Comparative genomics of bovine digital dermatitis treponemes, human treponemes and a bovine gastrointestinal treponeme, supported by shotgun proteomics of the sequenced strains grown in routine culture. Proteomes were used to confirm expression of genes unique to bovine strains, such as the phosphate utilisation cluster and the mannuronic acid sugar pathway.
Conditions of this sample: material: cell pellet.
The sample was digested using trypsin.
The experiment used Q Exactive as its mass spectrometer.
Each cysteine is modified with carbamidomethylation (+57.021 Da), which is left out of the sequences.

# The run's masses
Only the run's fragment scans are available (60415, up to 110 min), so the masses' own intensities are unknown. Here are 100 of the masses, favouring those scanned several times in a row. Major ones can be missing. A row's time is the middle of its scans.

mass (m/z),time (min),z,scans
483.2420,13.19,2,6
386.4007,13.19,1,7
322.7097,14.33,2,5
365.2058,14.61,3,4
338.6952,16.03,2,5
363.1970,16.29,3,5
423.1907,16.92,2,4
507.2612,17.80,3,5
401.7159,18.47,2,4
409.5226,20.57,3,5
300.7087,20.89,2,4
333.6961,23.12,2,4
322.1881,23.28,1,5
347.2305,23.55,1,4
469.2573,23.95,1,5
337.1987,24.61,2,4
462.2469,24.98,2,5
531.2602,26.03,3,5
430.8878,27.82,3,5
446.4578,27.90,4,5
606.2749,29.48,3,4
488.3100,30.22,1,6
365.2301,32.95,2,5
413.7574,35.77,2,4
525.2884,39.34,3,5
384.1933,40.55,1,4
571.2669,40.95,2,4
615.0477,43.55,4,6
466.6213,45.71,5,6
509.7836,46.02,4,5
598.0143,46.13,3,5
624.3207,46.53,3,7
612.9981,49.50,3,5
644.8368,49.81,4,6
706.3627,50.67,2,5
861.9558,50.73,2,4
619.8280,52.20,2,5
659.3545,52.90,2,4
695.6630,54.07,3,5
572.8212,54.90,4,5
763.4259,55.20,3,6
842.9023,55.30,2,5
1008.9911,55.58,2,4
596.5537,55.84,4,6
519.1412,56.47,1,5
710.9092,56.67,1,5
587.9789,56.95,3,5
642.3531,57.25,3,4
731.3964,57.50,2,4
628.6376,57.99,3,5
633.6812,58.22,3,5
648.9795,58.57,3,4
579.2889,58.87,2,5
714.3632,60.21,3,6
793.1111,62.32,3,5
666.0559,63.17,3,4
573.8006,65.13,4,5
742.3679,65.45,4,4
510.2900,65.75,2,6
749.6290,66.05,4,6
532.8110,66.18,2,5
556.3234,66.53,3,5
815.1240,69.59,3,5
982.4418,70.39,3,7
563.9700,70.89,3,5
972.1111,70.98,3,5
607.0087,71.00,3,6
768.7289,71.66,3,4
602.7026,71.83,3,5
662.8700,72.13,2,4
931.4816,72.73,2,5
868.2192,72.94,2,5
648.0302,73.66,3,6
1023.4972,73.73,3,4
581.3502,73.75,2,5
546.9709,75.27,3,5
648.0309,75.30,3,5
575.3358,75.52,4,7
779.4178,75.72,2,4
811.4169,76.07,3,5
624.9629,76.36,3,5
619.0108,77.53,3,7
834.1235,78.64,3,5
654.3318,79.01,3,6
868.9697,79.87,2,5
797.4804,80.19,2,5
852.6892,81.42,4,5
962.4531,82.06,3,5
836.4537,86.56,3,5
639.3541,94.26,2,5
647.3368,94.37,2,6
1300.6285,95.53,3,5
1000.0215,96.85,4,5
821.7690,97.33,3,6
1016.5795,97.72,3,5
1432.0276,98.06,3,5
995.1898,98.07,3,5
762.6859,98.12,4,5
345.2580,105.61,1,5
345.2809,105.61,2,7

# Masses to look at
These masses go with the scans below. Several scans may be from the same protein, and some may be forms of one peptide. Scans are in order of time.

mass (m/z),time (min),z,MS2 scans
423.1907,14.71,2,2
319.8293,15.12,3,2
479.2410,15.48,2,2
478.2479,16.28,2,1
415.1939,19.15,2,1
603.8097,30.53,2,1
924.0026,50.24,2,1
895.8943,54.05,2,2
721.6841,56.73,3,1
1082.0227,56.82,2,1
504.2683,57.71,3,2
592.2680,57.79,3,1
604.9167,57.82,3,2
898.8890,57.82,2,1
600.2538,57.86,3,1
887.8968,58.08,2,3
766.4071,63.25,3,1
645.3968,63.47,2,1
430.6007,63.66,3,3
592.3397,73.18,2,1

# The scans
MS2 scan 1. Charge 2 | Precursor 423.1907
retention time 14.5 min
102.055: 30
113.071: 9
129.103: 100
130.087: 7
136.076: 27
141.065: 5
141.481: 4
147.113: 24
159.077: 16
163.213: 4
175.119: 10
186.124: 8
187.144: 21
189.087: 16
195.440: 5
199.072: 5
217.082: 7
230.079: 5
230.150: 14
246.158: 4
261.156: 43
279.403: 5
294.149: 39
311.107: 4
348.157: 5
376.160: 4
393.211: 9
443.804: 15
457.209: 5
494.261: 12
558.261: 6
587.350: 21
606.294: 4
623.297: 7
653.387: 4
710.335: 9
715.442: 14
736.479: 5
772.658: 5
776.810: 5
Proposed peptide: ASETYM[Oxidation]K
Probability correct: 99%
Close rivals: n/a
Peak annotations:
- y(1), 147.113
- y(2), 294.149
- y(3), 457.209
- y(4), 558.261
- b(2), 159.077
- y(1)-H2O, 129.103
- y(1)-NH3, 130.087
- y(2)-CH4SO, 230.150
- y(3)-CH4SO, 393.211
- y(4)-CH4SO, 494.261
- y(6)-CH4SO, 710.335
- b(2)-H2O, 141.065
- imm(E), 102.055
- imm(Y), 136.076

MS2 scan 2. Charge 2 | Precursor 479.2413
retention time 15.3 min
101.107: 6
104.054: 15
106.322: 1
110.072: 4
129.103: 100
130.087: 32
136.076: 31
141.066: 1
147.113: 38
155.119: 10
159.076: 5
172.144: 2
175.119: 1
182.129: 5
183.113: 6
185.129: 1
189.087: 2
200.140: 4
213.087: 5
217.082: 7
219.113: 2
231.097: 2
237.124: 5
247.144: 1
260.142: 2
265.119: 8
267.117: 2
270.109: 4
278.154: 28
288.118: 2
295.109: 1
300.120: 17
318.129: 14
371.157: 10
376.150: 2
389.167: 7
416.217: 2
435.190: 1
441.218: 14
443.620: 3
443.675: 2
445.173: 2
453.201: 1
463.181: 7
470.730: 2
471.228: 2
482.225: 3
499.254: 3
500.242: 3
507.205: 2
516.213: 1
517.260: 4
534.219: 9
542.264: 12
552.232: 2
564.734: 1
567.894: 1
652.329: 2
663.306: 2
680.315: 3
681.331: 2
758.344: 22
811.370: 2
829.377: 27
Proposed peptide: KASETYMK
Probability correct: 99%
Close rivals: n/a
Peak annotations:
- y(1), 147.113
- y(2), 278.154
- y(3), 441.218
- y(4), 542.264
- y(6), 758.344
- y(7), 829.377
- b(2), 200.140
- b(4), 416.217
- b(5), 517.260
- b(6), 680.315
- b(7), 811.370
- y(1)-H2O, 129.103
- y(1)-NH3, 130.087
- y(2)-H2O, 260.142
- y(6)-NH3^2, 371.157
- b(2)-H2O, 182.129
- b(2)-NH3, 183.113
- b(5)-H2O, 499.254
- b(5)-NH3, 500.242
- b(6)-NH3, 663.306
- a(1), 101.107
- a(2), 172.144
- a(6), 652.329
- precursor-NH3^2, 470.730
- internal-AS-H2O, 141.066
- internal-AS, 159.076
- internal-SE-CO, 189.087
- internal-ET-H2O, 213.087
- internal-SE, 217.082
- internal-ET, 231.097
- internal-TY-CO, 237.124
- internal-TY, 265.119
- internal-ASE-H2O, 270.109
- internal-ASE, 288.118
- internal-SET-H2O, 300.120
- internal-SET, 318.129
- internal-ASET, 389.167
- imm(M), 104.054
- imm(Y), 136.076

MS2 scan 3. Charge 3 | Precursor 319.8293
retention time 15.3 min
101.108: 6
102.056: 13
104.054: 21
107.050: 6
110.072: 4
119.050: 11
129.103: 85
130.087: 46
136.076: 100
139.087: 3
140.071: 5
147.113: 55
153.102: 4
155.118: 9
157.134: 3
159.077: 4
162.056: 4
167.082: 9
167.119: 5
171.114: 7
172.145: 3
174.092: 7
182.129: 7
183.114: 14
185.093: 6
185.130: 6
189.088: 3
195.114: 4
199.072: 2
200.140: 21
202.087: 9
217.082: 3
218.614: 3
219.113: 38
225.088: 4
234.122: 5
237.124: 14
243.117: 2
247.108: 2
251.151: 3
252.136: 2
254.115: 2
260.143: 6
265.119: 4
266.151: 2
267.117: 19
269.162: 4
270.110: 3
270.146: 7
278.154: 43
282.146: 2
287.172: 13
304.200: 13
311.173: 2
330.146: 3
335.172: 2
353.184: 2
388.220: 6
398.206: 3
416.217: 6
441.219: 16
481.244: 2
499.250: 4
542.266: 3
Same neutral mass as scan 2, at another charge and at about the same time. The peaks in common include that scan's b(2), b(4), y(1), y(2), y(3) and y(4).
Proposed peptide: KASETYMK
Probability correct: 99%
Close rivals: n/a
Peak annotations:
- y(1), 147.113
- y(2), 278.154
- y(3), 441.219
- y(4), 542.266
- b(2), 200.140
- b(3), 287.172
- b(4), 416.217
- y(1)-H2O, 129.103
- y(1)-NH3, 130.087
- y(2)-H2O, 260.143
- b(2)-H2O, 182.129
- b(2)-NH3, 183.114
- b(3)-H2O, 269.162
- b(3)-NH3, 270.146
- b(4)-H2O, 398.206
- b(5)-H2O, 499.250
- a(1), 101.108
- a(2), 172.145
- a(4), 388.220
- internal-AS, 159.077
- internal-SE-CO, 189.088
- internal-SE-H2O, 199.072
- internal-SE, 217.082
- internal-TY-CO, 237.124
- internal-TY-H2O, 247.108
- internal-TY, 265.119
- imm(E), 102.056
- imm(M), 104.054
- imm(Y), 136.076

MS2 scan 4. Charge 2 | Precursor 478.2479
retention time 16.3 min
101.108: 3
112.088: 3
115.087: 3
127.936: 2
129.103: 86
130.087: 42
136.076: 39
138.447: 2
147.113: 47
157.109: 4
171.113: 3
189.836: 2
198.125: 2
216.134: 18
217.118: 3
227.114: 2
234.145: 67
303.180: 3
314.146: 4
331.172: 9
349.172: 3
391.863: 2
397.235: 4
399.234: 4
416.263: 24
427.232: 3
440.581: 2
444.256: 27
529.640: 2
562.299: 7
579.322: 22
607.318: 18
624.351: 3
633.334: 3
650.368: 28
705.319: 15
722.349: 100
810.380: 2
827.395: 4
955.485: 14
Proposed peptide: RSSIYDSK
Probability correct: 99%
Close rivals: n/a
Peak annotations:
- y(1), 147.113
- y(2), 234.145
- y(3), 349.172
- b(3), 331.172
- b(4), 444.256
- b(5), 607.318
- b(6), 722.349
- y(1)-H2O, 129.103
- y(1)-NH3, 130.087
- y(2)-H2O, 216.134
- y(2)-NH3, 217.118
- b(2)-NH3, 227.114
- b(3)-NH3, 314.146
- b(4)-NH3, 427.232
- b(6)-NH3, 705.319
- a(3), 303.180
- a(4), 416.263
- a(5), 579.322
- precursor, 955.485
- imm(K), 101.108
- imm(R-NH3), 112.088
- imm(Y), 136.076

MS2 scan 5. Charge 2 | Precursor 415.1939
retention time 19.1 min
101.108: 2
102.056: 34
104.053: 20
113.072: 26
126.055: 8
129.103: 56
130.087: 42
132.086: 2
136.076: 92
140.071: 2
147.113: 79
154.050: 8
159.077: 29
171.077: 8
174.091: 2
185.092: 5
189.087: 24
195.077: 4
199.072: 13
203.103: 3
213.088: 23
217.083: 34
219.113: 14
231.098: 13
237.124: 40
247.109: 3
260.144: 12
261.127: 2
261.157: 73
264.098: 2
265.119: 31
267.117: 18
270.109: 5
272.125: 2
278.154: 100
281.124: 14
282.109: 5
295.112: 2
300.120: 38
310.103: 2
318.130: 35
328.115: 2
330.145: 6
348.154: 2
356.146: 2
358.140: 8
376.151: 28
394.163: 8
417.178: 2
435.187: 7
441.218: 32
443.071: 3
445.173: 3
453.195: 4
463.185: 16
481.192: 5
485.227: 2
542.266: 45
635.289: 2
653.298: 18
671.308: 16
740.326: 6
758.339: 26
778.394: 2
Compared with scan 1, this peptide measures about 15.99 Da lighter. Shared peaks include that scan's b(2) and y(1). Shifted by that mass: scan 1's y(2) to 278.154, y(3) to 441.218, y(4) to 542.266.
Proposed peptide: ASETYMK
Probability correct: 99%
Close rivals: n/a
Peak annotations:
- y(1), 147.113
- y(2), 278.154
- y(3), 441.218
- y(4), 542.266
- y(5), 671.308
- y(6), 758.339
- b(2), 159.077
- y(1)-H2O, 129.103
- y(1)-NH3, 130.087
- y(2)-H2O, 260.144
- y(2)-NH3, 261.127
- y(5)-H2O, 653.298
- y(6)-H2O, 740.326
- b(3)-H2O, 270.109
- internal-SE-CO, 189.087
- internal-SE-H2O, 199.072
- internal-ET-CO, 203.103
- internal-ET-H2O, 213.088
- internal-SE, 217.083
- internal-ET, 231.098
- internal-TY-CO, 237.124
- internal-TY-H2O, 247.109
- internal-TY, 265.119
- internal-YM-CO, 267.117
- internal-YM, 295.112
- internal-SET-H2O, 300.120
- internal-SET, 318.130
- internal-ETY-H2O, 376.151
- internal-ETY, 394.163
- internal-SETY, 481.192
- imm(K), 101.108
- imm(E), 102.056
- imm(M), 104.053
- imm(Y), 136.076

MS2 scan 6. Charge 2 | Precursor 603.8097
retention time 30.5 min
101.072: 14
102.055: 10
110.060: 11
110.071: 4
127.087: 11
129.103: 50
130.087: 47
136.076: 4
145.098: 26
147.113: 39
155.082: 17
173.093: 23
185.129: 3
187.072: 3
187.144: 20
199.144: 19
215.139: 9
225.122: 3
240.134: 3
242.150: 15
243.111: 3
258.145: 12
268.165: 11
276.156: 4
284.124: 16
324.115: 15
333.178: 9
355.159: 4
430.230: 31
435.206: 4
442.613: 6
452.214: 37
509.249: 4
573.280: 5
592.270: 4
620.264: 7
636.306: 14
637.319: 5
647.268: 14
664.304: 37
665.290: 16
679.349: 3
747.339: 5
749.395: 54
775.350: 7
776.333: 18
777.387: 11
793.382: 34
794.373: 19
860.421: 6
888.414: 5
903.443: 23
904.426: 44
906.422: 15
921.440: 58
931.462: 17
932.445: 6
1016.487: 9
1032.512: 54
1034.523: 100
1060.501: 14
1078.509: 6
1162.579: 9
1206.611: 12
Proposed peptide: not identified

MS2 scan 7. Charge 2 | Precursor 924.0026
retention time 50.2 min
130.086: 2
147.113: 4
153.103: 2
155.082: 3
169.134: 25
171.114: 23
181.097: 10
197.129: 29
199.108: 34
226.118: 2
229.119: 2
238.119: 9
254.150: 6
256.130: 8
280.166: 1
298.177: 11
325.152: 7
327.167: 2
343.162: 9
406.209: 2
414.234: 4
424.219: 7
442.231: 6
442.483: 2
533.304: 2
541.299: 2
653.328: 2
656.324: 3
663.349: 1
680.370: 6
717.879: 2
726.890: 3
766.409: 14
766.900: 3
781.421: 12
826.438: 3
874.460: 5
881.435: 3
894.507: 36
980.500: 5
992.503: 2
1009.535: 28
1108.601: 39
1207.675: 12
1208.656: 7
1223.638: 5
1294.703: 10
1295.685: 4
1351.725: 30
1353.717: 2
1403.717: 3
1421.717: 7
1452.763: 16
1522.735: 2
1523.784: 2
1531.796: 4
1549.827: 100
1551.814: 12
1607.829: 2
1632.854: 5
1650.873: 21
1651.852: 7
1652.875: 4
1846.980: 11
Proposed peptide: VPTPTGSVVDLTFRTEK
Probability correct: 99%
Close rivals: n/a
Peak annotations:
- y(1), 147.113
- y(4), 533.304
- y(5), 680.370
- y(6), 781.421
- y(7), 894.507
- y(8), 1009.535
- y(9), 1108.601
- y(10), 1207.675
- y(11), 1294.703
- y(12), 1351.725
- y(13), 1452.763
- y(13)^2, 726.890
- y(14), 1549.827
- y(15), 1650.873
- y(16)^2, 874.460
- b(2), 197.129
- b(3), 298.177
- y(1)-NH3, 130.086
- y(5)-NH3, 663.349
- y(8)-NH3, 992.503
- y(13)-H2O^2, 717.879
- y(14)-H2O^2, 766.409
- y(14)-NH3^2, 766.900
- y(15)-H2O, 1632.854
- b(3)-H2O, 280.166
- a(2), 169.134
- internal-PT-CO, 171.114
- internal-PT-H2O, 181.097
- internal-PT, 199.108
- internal-DL, 229.119
- internal-PTG-H2O, 238.119
- internal-PTG, 256.130
- internal-PTGS, 343.162
- internal-PTGSV, 442.231
- internal-PTGSVV, 541.299

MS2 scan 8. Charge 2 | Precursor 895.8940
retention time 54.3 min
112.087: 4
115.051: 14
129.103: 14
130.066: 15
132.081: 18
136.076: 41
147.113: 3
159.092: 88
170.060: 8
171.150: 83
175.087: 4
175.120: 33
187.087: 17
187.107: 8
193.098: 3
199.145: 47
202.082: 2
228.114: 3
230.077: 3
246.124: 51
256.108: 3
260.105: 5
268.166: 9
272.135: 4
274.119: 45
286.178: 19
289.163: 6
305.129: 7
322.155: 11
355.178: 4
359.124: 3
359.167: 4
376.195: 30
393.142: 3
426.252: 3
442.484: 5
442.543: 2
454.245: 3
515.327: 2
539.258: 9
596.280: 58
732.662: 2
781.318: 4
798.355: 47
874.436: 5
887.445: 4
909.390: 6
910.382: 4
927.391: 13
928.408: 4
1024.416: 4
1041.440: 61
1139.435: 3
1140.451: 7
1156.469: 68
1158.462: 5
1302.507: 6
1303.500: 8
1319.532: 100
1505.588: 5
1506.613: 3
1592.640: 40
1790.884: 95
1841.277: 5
Proposed peptide: VVSWYDNEW[Oxidation]GYSNR
Probability correct: 90%
Close rivals: n/a
Peak annotations:
- y(1), 175.120
- y(2), 289.163
- y(3), 376.195
- y(4), 539.258
- y(5), 596.280
- y(6), 798.355
- y(7), 927.391
- y(8), 1041.440
- y(9), 1156.469
- y(10), 1319.532
- y(12), 1592.640
- b(2), 199.145
- b(3), 286.178
- y(2)-NH3, 272.135
- y(3)-NH3, 359.167
- y(7)-H2O, 909.390
- y(8)-NH3, 1024.416
- y(9)-NH3, 1139.435
- y(10)-NH3, 1302.507
- b(3)-H2O, 268.166
- b(4)-H2O, 454.245
- a(2), 171.150
- internal-VS, 187.107
- internal-SN, 202.082
- internal-DN, 230.077
- internal-SW-CO, 246.124
- internal-SW-H2O, 256.108
- internal-W[Oxidation]G, 260.105
- internal-SW, 274.119
- internal-DNE, 359.124
- internal-YDN, 393.142
- imm(R-NH3), 112.087
- imm(Y), 136.076
- imm(W), 159.092
- y(10)-NH3 isotope, 1303.500

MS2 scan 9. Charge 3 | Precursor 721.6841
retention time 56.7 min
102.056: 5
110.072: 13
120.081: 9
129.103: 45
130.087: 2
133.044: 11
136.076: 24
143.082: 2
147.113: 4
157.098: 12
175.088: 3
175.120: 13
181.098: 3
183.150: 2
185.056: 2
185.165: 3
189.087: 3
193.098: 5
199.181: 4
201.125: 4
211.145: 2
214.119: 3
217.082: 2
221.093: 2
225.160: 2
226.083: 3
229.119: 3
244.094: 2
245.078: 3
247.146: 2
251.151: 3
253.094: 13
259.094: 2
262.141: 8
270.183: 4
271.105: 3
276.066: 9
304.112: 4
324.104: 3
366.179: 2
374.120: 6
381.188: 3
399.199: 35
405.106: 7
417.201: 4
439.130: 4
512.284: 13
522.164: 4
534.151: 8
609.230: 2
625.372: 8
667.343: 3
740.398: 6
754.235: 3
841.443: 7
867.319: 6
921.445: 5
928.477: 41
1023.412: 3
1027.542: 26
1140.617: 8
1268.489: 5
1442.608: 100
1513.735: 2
Proposed peptide: GVLGYCDEEIVSTDIIHDK
Probability correct: 99%
Close rivals: n/a
Peak annotations:
- y(1), 147.113
- y(2), 262.141
- y(3), 399.199
- y(4), 512.284
- y(5), 625.372
- y(6), 740.398
- y(7), 841.443
- y(8), 928.477
- y(9), 1027.542
- y(10), 1140.617
- y(13), 1513.735
- b(2), 157.098
- b(3), 270.183
- b(9), 1023.412
- y(1)-NH3, 130.087
- y(3)-H2O, 381.188
- a(2), 129.103
- internal-ST, 189.087
- internal-GY-CO, 193.098
- internal-DI-CO, 201.125
- internal-TD, 217.082
- internal-GY, 221.093
- internal-DI, 229.119
- internal-DE, 245.078
- internal-IH, 251.151
- internal-HD, 253.094
- internal-EE, 259.094
- internal-CD, 276.066
- internal-STD, 304.112
- internal-YC, 324.104
- internal-IHD, 366.179
- internal-DEE, 374.120
- internal-CDE, 405.106
- internal-STDI, 417.201
- internal-YCD, 439.130
- internal-CDEE, 534.151
- imm(E), 102.056
- imm(H), 110.072
- imm(C(cam)), 133.044
- imm(Y), 136.076

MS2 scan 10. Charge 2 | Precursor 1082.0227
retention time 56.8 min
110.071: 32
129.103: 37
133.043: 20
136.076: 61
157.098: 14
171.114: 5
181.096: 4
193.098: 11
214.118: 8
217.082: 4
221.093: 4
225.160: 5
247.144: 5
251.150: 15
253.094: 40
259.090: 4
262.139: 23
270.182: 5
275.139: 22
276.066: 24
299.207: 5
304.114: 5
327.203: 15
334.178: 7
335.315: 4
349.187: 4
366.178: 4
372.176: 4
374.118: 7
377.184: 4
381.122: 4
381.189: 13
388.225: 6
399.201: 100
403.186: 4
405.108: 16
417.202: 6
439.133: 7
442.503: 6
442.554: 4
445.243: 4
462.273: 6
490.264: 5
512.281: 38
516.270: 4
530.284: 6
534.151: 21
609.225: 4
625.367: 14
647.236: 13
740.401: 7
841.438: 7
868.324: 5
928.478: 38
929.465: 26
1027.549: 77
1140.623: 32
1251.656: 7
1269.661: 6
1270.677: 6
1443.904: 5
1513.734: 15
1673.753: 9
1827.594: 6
Same neutral mass as scan 9, at another charge and at about the same time. The peaks in common include that scan's y(4), y(5), y(6), y(7), y(8), y(9), y(10) and y(13).
Proposed peptide: GVLGYCDEEIVSTDIIHDK
Probability correct: 99%
Close rivals: n/a
Peak annotations:
- y(2), 262.139
- y(3), 399.201
- y(4), 512.281
- y(5), 625.367
- y(6), 740.401
- y(7), 841.438
- y(8), 928.478
- y(9), 1027.549
- y(10), 1140.623
- y(11), 1269.661
- y(13), 1513.734
- y(14), 1673.753
- b(2), 157.098
- b(3), 270.182
- b(4), 327.203
- b(5), 490.264
- y(3)-H2O, 381.189
- y(11)-H2O, 1251.656
- a(2), 129.103
- a(4), 299.207
- a(5), 462.273
- internal-LG, 171.114
- internal-GY-CO, 193.098
- internal-TD, 217.082
- internal-GY, 221.093
- internal-IH, 251.150
- internal-HD, 253.094
- internal-CD, 276.066
- internal-STD, 304.114
- internal-LGY, 334.178
- internal-IHD, 366.178
- internal-EEI, 372.176
- internal-DEE, 374.118
- internal-GYC, 381.122
- internal-CDE, 405.108
- internal-CDEE, 534.151
- imm(H), 110.071
- imm(C(cam)), 133.043
- imm(Y), 136.076

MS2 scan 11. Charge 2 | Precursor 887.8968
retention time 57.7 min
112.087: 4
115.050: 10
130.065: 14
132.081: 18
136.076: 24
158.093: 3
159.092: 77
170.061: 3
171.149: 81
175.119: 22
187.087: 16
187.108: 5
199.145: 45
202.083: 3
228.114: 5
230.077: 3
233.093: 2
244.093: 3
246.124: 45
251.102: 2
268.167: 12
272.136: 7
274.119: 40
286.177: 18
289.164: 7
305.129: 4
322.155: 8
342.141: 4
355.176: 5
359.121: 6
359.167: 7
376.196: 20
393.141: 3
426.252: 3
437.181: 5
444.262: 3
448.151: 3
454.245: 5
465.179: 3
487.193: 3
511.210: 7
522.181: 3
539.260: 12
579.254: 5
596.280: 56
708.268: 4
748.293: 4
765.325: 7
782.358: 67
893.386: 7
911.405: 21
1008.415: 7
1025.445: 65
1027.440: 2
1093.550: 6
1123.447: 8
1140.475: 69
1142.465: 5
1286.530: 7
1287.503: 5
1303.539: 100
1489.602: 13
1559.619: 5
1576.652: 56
Compared with scan 8, the neutral mass is about 15.99 Da lighter. Shared peaks include scan 8's b(2), b(3), y(1), y(2), y(3), y(4) and y(5). Moved by the same mass: scan 8's y(6) to 782.358, y(7) to 911.405, y(8) to 1025.445, y(9) to 1140.475, y(10) to 1303.539.
Proposed peptide: VVSWYDNEWGYSNR
Probability correct: 99%
Close rivals: n/a
Peak annotations:
- y(1), 175.119
- y(2), 289.164
- y(3), 376.196
- y(4), 539.260
- y(5), 596.280
- y(6), 782.358
- y(7), 911.405
- y(8), 1025.445
- y(9), 1140.475
- y(10), 1303.539
- y(12), 1576.652
- b(2), 199.145
- b(3), 286.177
- y(1)-NH3, 158.093
- y(2)-NH3, 272.136
- y(3)-NH3, 359.167
- y(5)-NH3, 579.254
- y(7)-H2O, 893.386
- y(8)-NH3, 1008.415
- y(9)-NH3, 1123.447
- y(12)-NH3, 1559.619
- b(3)-H2O, 268.167
- b(4)-H2O, 454.245
- a(2), 171.149
- internal-VS, 187.108
- internal-SN, 202.083
- internal-DN, 230.077
- internal-YS-H2O, 233.093
- internal-NE, 244.093
- internal-SW-CO, 246.124
- internal-YS, 251.102
- internal-SW, 274.119
- internal-DNE, 359.121
- internal-YDN, 393.141
- internal-SWY, 437.181
- internal-WYD, 465.179
- internal-NEWG, 487.193
- imm(R-NH3), 112.087
- imm(Y), 136.076
- imm(W), 159.092

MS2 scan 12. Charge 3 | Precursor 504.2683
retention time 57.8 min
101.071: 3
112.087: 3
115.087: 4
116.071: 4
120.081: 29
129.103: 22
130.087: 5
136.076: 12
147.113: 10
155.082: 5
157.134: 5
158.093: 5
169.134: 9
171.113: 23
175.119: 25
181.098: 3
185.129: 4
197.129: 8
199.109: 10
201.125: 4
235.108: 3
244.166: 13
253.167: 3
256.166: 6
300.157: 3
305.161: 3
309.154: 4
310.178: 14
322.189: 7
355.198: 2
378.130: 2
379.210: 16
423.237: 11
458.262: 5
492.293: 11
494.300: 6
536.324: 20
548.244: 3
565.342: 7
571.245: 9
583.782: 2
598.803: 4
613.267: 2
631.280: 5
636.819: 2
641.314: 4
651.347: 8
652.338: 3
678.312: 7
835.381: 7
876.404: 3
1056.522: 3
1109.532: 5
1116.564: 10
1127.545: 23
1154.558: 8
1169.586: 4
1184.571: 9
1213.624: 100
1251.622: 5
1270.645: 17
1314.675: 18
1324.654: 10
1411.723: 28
Against scan 7, this peptide measures about 336.21 Da lighter. Shared peaks include scan 7's b(2). Moved by the same mass: that scan's y(13) to 1116.564 (y(10) here), y(14) to 1213.624 (y(11) here), y(15) to 1314.675 (y(12) here).
Proposed peptide: VPTPTGSVVDLTFR and a sodium ion in place of a proton (+21.982 Da), position not fixed by the fragments
Probability correct: 90%
Close rivals: n/a
Peak annotations:
- y(1), 175.119
- y(2), 322.189
- y(3), 423.237
- y(4), 536.324
- y(10), 1116.564
- y(11), 1213.624
- y(12), 1314.675
- y(13), 1411.723
- b(2), 197.129
- y(1)-NH3, 158.093
- y(2)-NH3, 305.161
- y(11)-NH3^2, 598.803
- a(2), 169.134
- internal-PT-CO, 171.113
- internal-PT-H2O, 181.098
- internal-PT, 199.109
- internal-TPT, 300.157
- imm(R-NH3), 112.087
- imm(F), 120.081

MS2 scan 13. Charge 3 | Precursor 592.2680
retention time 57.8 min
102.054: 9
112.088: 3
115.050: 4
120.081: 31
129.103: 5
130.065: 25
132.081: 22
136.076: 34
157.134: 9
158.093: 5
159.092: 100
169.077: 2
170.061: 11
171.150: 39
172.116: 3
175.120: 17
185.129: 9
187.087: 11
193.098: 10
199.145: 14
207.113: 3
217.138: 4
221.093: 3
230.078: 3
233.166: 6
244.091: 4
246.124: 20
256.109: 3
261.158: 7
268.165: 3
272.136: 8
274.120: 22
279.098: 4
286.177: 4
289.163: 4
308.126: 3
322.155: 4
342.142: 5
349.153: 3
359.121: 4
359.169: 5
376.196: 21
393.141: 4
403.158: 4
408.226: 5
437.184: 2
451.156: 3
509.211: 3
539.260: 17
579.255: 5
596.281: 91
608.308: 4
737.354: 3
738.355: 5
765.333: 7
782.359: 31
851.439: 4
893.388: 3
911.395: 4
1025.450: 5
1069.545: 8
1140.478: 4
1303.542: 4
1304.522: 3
Same neutral mass as scan 11, at another charge and at about the same time. Recurring here: that scan's y(2), y(3), y(4), y(5), y(6), y(8), y(9) and y(10).
Proposed peptide: VVSWYDNEWGYSNR
Probability correct: 99%
Close rivals: n/a
Peak annotations:
- y(1), 175.120
- y(2), 289.163
- y(3), 376.196
- y(4), 539.260
- y(5), 596.281
- y(6), 782.359
- y(8), 1025.450
- y(9), 1140.478
- y(10), 1303.542
- b(2), 199.145
- b(3), 286.177
- y(1)-NH3, 158.093
- y(2)-NH3, 272.136
- y(3)-NH3, 359.169
- y(5)-NH3, 579.255
- y(6)-NH3, 765.333
- y(7)-H2O, 893.388
- b(3)-H2O, 268.165
- a(2), 171.150
- internal-GY-CO, 193.098
- internal-GY, 221.093
- internal-DN, 230.078
- internal-SW-CO, 246.124
- internal-SW-H2O, 256.109
- internal-SW, 274.120
- internal-YD, 279.098
- internal-GYS, 308.126
- internal-DNE, 359.121
- internal-YDN, 393.141
- internal-SWY, 437.184
- imm(E), 102.054
- imm(R-NH3), 112.088
- imm(Y), 136.076
- imm(W), 159.092

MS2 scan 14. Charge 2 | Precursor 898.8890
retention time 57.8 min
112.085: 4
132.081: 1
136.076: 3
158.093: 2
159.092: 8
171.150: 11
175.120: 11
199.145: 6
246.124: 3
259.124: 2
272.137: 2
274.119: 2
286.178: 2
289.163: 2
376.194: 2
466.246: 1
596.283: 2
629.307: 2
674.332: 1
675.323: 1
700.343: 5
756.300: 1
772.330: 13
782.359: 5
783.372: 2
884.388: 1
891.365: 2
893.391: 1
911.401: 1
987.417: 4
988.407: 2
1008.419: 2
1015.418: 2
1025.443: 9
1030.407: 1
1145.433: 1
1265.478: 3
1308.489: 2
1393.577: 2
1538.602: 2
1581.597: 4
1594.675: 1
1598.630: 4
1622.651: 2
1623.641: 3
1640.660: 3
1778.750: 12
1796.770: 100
Relative to scan 13, the neutral mass is about 21.98 Da heavier. The peaks in common include scan 13's b(2), b(3), y(1), y(2), y(3), y(5), y(6) and y(8).
Proposed peptide: VVSWYDNEWGYSNR with a sodium ion in place of a proton (+21.982 Da); the site is not settled
Probability correct: 90%
Close rivals: n/a
Peak annotations:
- y(1), 175.120
- y(2), 289.163
- y(3), 376.194
- y(5), 596.283
- y(6), 782.359
- y(7), 911.401
- y(8), 1025.443
- y(11)^2, 756.300
- y(12), 1598.630
- b(2), 199.145
- b(3), 286.178
- b(6), 772.330
- b(8), 1015.418
- b(13), 1622.651
- y(1)-NH3, 158.093
- y(2)-NH3, 272.137
- y(7)-H2O, 893.391
- y(8)-NH3, 1008.419
- y(9)-NH3, 1145.433
- y(10)-NH3, 1308.489
- y(12)-NH3, 1581.597
- a(2), 171.150
- a(8), 987.417
- precursor, 1796.770
- imm(Y), 136.076
- imm(W), 159.092
- b(13) isotope, 1623.641

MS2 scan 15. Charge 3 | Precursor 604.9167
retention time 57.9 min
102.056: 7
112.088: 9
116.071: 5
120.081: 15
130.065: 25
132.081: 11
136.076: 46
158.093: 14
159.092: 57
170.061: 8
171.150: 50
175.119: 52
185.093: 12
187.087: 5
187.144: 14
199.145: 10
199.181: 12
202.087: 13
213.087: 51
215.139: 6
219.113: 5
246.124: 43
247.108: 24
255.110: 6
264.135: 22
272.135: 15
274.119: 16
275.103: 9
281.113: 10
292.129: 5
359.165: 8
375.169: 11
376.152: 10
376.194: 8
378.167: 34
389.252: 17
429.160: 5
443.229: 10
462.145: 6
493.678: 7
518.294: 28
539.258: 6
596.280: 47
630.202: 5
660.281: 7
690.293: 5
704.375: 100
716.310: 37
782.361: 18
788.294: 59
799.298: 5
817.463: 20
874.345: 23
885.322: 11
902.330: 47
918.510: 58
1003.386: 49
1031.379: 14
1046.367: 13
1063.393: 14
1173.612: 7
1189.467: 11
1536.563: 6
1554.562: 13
Relative to scan 13, the neutral mass is about 37.95 Da heavier. Recurring here: scan 13's b(2), y(1), y(3), y(4), y(5) and y(6).
Proposed peptide: VVSWYDNEWGYSNR, carrying a calcium ion in place of two protons (+37.947 Da) at an undetermined site
Probability correct: 90%
Close rivals: n/a
Peak annotations:
- y(1), 175.119
- y(3), 376.194
- y(4), 539.258
- y(5), 596.280
- y(6), 782.361
- b(2), 199.145
- b(6), 788.294
- b(7), 902.330
- b(8), 1031.379
- y(1)-NH3, 158.093
- y(2)-NH3, 272.135
- y(3)-NH3, 359.165
- a(2), 171.150
- a(7), 874.345
- a(8), 1003.386
- imm(E), 102.056
- imm(R-NH3), 112.088
- imm(Y), 136.076
- imm(W), 159.092

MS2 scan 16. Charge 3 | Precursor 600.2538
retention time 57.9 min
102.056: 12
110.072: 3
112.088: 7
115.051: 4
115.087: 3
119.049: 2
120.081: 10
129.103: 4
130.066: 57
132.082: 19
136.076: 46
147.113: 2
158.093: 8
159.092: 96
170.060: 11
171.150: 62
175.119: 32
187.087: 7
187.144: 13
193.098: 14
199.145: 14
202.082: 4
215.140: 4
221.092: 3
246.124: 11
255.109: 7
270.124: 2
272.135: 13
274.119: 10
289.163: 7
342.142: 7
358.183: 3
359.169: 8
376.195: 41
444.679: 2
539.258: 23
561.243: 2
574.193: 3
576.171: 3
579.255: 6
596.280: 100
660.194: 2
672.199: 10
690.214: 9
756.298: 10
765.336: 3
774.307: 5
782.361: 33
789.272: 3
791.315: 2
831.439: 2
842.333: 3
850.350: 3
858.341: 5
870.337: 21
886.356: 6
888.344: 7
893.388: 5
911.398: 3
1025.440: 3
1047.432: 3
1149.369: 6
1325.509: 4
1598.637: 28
Compared with scan 13, this peptide measures about 23.96 Da heavier. The peaks in common include that scan's b(2), y(1), y(2), y(3), y(4), y(5), y(6) and y(8).
Proposed peptide: VVSWYDNEWGYSNR with an aluminium ion in place of three protons (+23.958 Da) (unlocalised)
Probability correct: 90%
Close rivals: n/a
Peak annotations:
- y(1), 175.119
- y(2), 289.163
- y(3), 376.195
- y(4), 539.258
- y(5), 596.280
- y(6), 782.361
- y(7), 911.398
- y(8), 1025.440
- y(13)^2, 850.350
- b(2), 199.145
- b(6), 774.307
- b(7), 888.344
- y(1)-NH3, 158.093
- y(2)-NH3, 272.135
- y(3)-H2O, 358.183
- y(3)-NH3, 359.169
- y(5)-NH3, 579.255
- y(6)-NH3, 765.336
- y(7)-H2O, 893.388
- b(6)-H2O, 756.298
- b(7)-H2O, 870.337
- a(2), 171.150
- internal-GY-CO, 193.098
- internal-SN, 202.082
- internal-GY, 221.092
- internal-SW-CO, 246.124
- internal-SW, 274.119
- internal-SWYD[Cation:Al], 576.171
- imm(E), 102.056
- imm(R-NH3), 112.088
- imm(Y), 136.076
- imm(W), 159.092

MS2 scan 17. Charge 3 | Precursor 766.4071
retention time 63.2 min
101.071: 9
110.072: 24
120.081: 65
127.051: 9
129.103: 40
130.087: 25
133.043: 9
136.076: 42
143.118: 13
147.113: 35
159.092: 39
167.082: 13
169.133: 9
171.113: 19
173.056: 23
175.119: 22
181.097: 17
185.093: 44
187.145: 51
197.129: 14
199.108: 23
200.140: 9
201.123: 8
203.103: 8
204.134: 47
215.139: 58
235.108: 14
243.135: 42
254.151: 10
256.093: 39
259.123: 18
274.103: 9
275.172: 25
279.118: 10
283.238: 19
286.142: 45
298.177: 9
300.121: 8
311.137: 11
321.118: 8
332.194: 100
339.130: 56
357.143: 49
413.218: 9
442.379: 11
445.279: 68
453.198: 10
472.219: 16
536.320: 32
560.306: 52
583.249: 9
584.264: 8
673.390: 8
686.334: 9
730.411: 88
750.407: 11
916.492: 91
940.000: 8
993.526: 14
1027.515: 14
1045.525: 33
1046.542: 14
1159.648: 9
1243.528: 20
Proposed peptide: LTGM[Oxidation]SFRVPTPTGSVVDLTFR
Probability correct: 90%
Close rivals: n/a
Peak annotations:
- y(1), 175.119
- y(4), 536.320
- y(6), 750.407
- y(9), 993.526
- y(17)^2, 940.000
- b(2), 215.139
- b(2)-H2O, 197.129
- b(3)-H2O, 254.151
- a(2), 187.145
- imm(F), 120.081
Likely also present: GDTTLEWGIDLGAGK, 2+, precursor 766.89. Ions: y(1) 147.113, b(2) 173.056, y(2) 204.134, b(3) 274.103, y(3) 275.172, y(4) 332.194, y(5) 445.279, y(7) 673.390, y(8) 730.411, y(10) 1045.525

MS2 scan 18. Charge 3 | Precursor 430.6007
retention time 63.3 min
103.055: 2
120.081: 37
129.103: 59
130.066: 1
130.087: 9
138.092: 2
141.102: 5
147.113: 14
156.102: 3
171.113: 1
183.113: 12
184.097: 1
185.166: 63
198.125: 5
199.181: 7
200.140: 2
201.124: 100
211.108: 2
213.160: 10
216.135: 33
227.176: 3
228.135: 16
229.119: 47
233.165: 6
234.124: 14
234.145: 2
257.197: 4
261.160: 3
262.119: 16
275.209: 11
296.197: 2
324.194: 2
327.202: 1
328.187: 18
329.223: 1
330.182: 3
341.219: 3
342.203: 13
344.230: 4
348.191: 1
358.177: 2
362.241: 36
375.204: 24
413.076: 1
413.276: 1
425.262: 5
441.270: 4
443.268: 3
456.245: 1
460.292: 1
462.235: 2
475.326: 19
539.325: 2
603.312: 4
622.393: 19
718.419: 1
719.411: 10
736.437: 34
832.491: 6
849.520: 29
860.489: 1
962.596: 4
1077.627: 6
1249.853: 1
Proposed peptide: VIDLLNFISKK
Probability correct: 99%
Close rivals: n/a
Peak annotations:
- y(1), 147.113
- y(2), 275.209
- y(3), 362.241
- y(4), 475.326
- y(5), 622.393
- y(6), 736.437
- y(7), 849.520
- y(7)^2, 425.262
- y(8), 962.596
- y(9), 1077.627
- y(9)^2, 539.325
- b(2), 213.160
- b(3), 328.187
- b(4), 441.270
- y(1)-H2O, 129.103
- y(1)-NH3, 130.087
- y(2)-H2O, 257.197
- y(3)-H2O, 344.230
- y(6)-H2O, 718.419
- y(6)-NH3, 719.411
- y(7)-NH3, 832.491
- a(2), 185.166
- a(4), 413.276
- internal-IS-H2O, 183.113
- internal-SK-H2O, 198.125
- internal-LL-CO, 199.181
- internal-LN-CO, 200.140
- internal-IS, 201.124
- internal-SK, 216.135
- internal-LL, 227.176
- internal-LN, 228.135
- internal-ID, 229.119
- internal-FI-CO, 233.165
- internal-NF-CO, 234.124
- internal-FI, 261.160
- internal-NF, 262.119
- internal-FIS-H2O, 330.182
- internal-LLN, 341.219
- internal-IDL, 342.203
- internal-FIS, 348.191
- internal-LNF, 375.204
- internal-DLLN, 456.245
- internal-NFIS, 462.235
- imm(F), 120.081

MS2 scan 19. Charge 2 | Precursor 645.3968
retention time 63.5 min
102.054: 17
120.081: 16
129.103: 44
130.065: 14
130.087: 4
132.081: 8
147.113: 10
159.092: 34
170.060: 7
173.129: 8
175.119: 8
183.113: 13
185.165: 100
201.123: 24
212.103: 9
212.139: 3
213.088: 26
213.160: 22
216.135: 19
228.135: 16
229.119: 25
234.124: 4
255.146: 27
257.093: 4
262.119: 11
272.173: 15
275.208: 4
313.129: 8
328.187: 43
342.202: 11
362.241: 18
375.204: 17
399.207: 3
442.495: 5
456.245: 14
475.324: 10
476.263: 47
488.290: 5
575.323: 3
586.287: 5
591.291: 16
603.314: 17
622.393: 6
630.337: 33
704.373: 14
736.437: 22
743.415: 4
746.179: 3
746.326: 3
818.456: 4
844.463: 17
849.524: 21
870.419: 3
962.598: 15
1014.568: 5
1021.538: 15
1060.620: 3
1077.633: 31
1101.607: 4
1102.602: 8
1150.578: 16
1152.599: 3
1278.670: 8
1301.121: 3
The same neutral mass as scan 18, at another charge and at about the same time. Recurring here: that scan's y(2), y(3), y(4), y(5), y(6), y(7), y(8) and y(9).
Proposed peptide: VIDLLNFISKK
Probability correct: 99%
Close rivals: n/a
Peak annotations:
- y(1), 147.113
- y(2), 275.208
- y(3), 362.241
- y(4), 475.324
- y(5), 622.393
- y(6), 736.437
- y(7), 849.524
- y(8), 962.598
- y(9), 1077.633
- b(2), 213.160
- b(3), 328.187
- y(1)-H2O, 129.103
- y(1)-NH3, 130.087
- a(2), 185.165
- internal-IDL, 342.202
- internal-LNF, 375.204
- internal-DLLN, 456.245
- internal-LLNF, 488.290
- imm(F), 120.081
Likely also present: WSGITIPNFPR, 2+, precursor 644.35. Ions: y(1) 175.119, y(2) 272.173, y(5) 630.337, y(7) 844.463, y(9) 1014.568, y(10) 1101.607

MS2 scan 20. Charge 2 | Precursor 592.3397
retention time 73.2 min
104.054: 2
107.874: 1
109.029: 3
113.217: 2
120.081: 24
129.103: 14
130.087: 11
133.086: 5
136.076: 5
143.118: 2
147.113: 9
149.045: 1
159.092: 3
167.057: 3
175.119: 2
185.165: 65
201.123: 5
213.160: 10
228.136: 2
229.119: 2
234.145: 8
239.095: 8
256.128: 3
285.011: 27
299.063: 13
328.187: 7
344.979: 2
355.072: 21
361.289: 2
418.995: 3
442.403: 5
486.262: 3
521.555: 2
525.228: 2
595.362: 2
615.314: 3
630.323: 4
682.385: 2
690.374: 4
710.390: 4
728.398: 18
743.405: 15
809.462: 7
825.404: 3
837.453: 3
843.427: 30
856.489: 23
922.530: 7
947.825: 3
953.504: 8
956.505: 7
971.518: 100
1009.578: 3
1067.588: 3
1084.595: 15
Proposed peptide: none found

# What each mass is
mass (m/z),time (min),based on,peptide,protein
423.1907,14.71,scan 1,ASETYM[Oxidation]K,gapA
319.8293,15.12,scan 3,KASETYMK,gapA
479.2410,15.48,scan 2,KASETYMK,gapA
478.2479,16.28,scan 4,RSSIYDSK,gapA
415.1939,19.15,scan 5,ASETYMK,gapA
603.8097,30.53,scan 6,unlabelled,-
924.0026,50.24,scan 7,VPTPTGSVVDLTFRTEK,gapA
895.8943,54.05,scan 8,VVSWYDNEW[Oxidation]GYSNR,gapA
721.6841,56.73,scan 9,GVLGYCDEEIVSTDIIHDK,gapA
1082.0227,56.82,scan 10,GVLGYCDEEIVSTDIIHDK,gapA
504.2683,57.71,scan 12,VPTPTGSVVDLTFR with a sodium ion in place of a proton (+21.982 Da) (unlocalised),gapA
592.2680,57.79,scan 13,VVSWYDNEWGYSNR,gapA
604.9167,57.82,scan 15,"VVSWYDNEWGYSNR and a calcium ion in place of two protons (+37.947 Da), position not fixed by the fragments",gapA
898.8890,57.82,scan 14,"VVSWYDNEWGYSNR, carrying a sodium ion in place of a proton (+21.982 Da) at an undetermined site",gapA
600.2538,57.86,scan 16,"VVSWYDNEWGYSNR plus an aluminium ion in place of three protons (+23.958 Da), site not determined",gapA
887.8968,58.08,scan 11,VVSWYDNEWGYSNR,gapA
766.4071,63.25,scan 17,LTGM[Oxidation]SFRVPTPTGSVVDLTFR,gapA
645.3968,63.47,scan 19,VIDLLNFISKK,gapA
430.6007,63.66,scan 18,VIDLLNFISKK,gapA
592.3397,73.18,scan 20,unlabelled,-

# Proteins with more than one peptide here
- Scans 1, 2, 3, 4, 5, 7, 8, 9, 10, 11, 12, 13, 14, 15, 16, 17, 18 and 19: 9 peptides of Glyceraldehyde-3-phosphate dehydrogenase (gapA, A0A0B7GZA6, Treponema phagedenis). These scans cover residues 240-263, 276-310 and 326-350 of its 350 residues.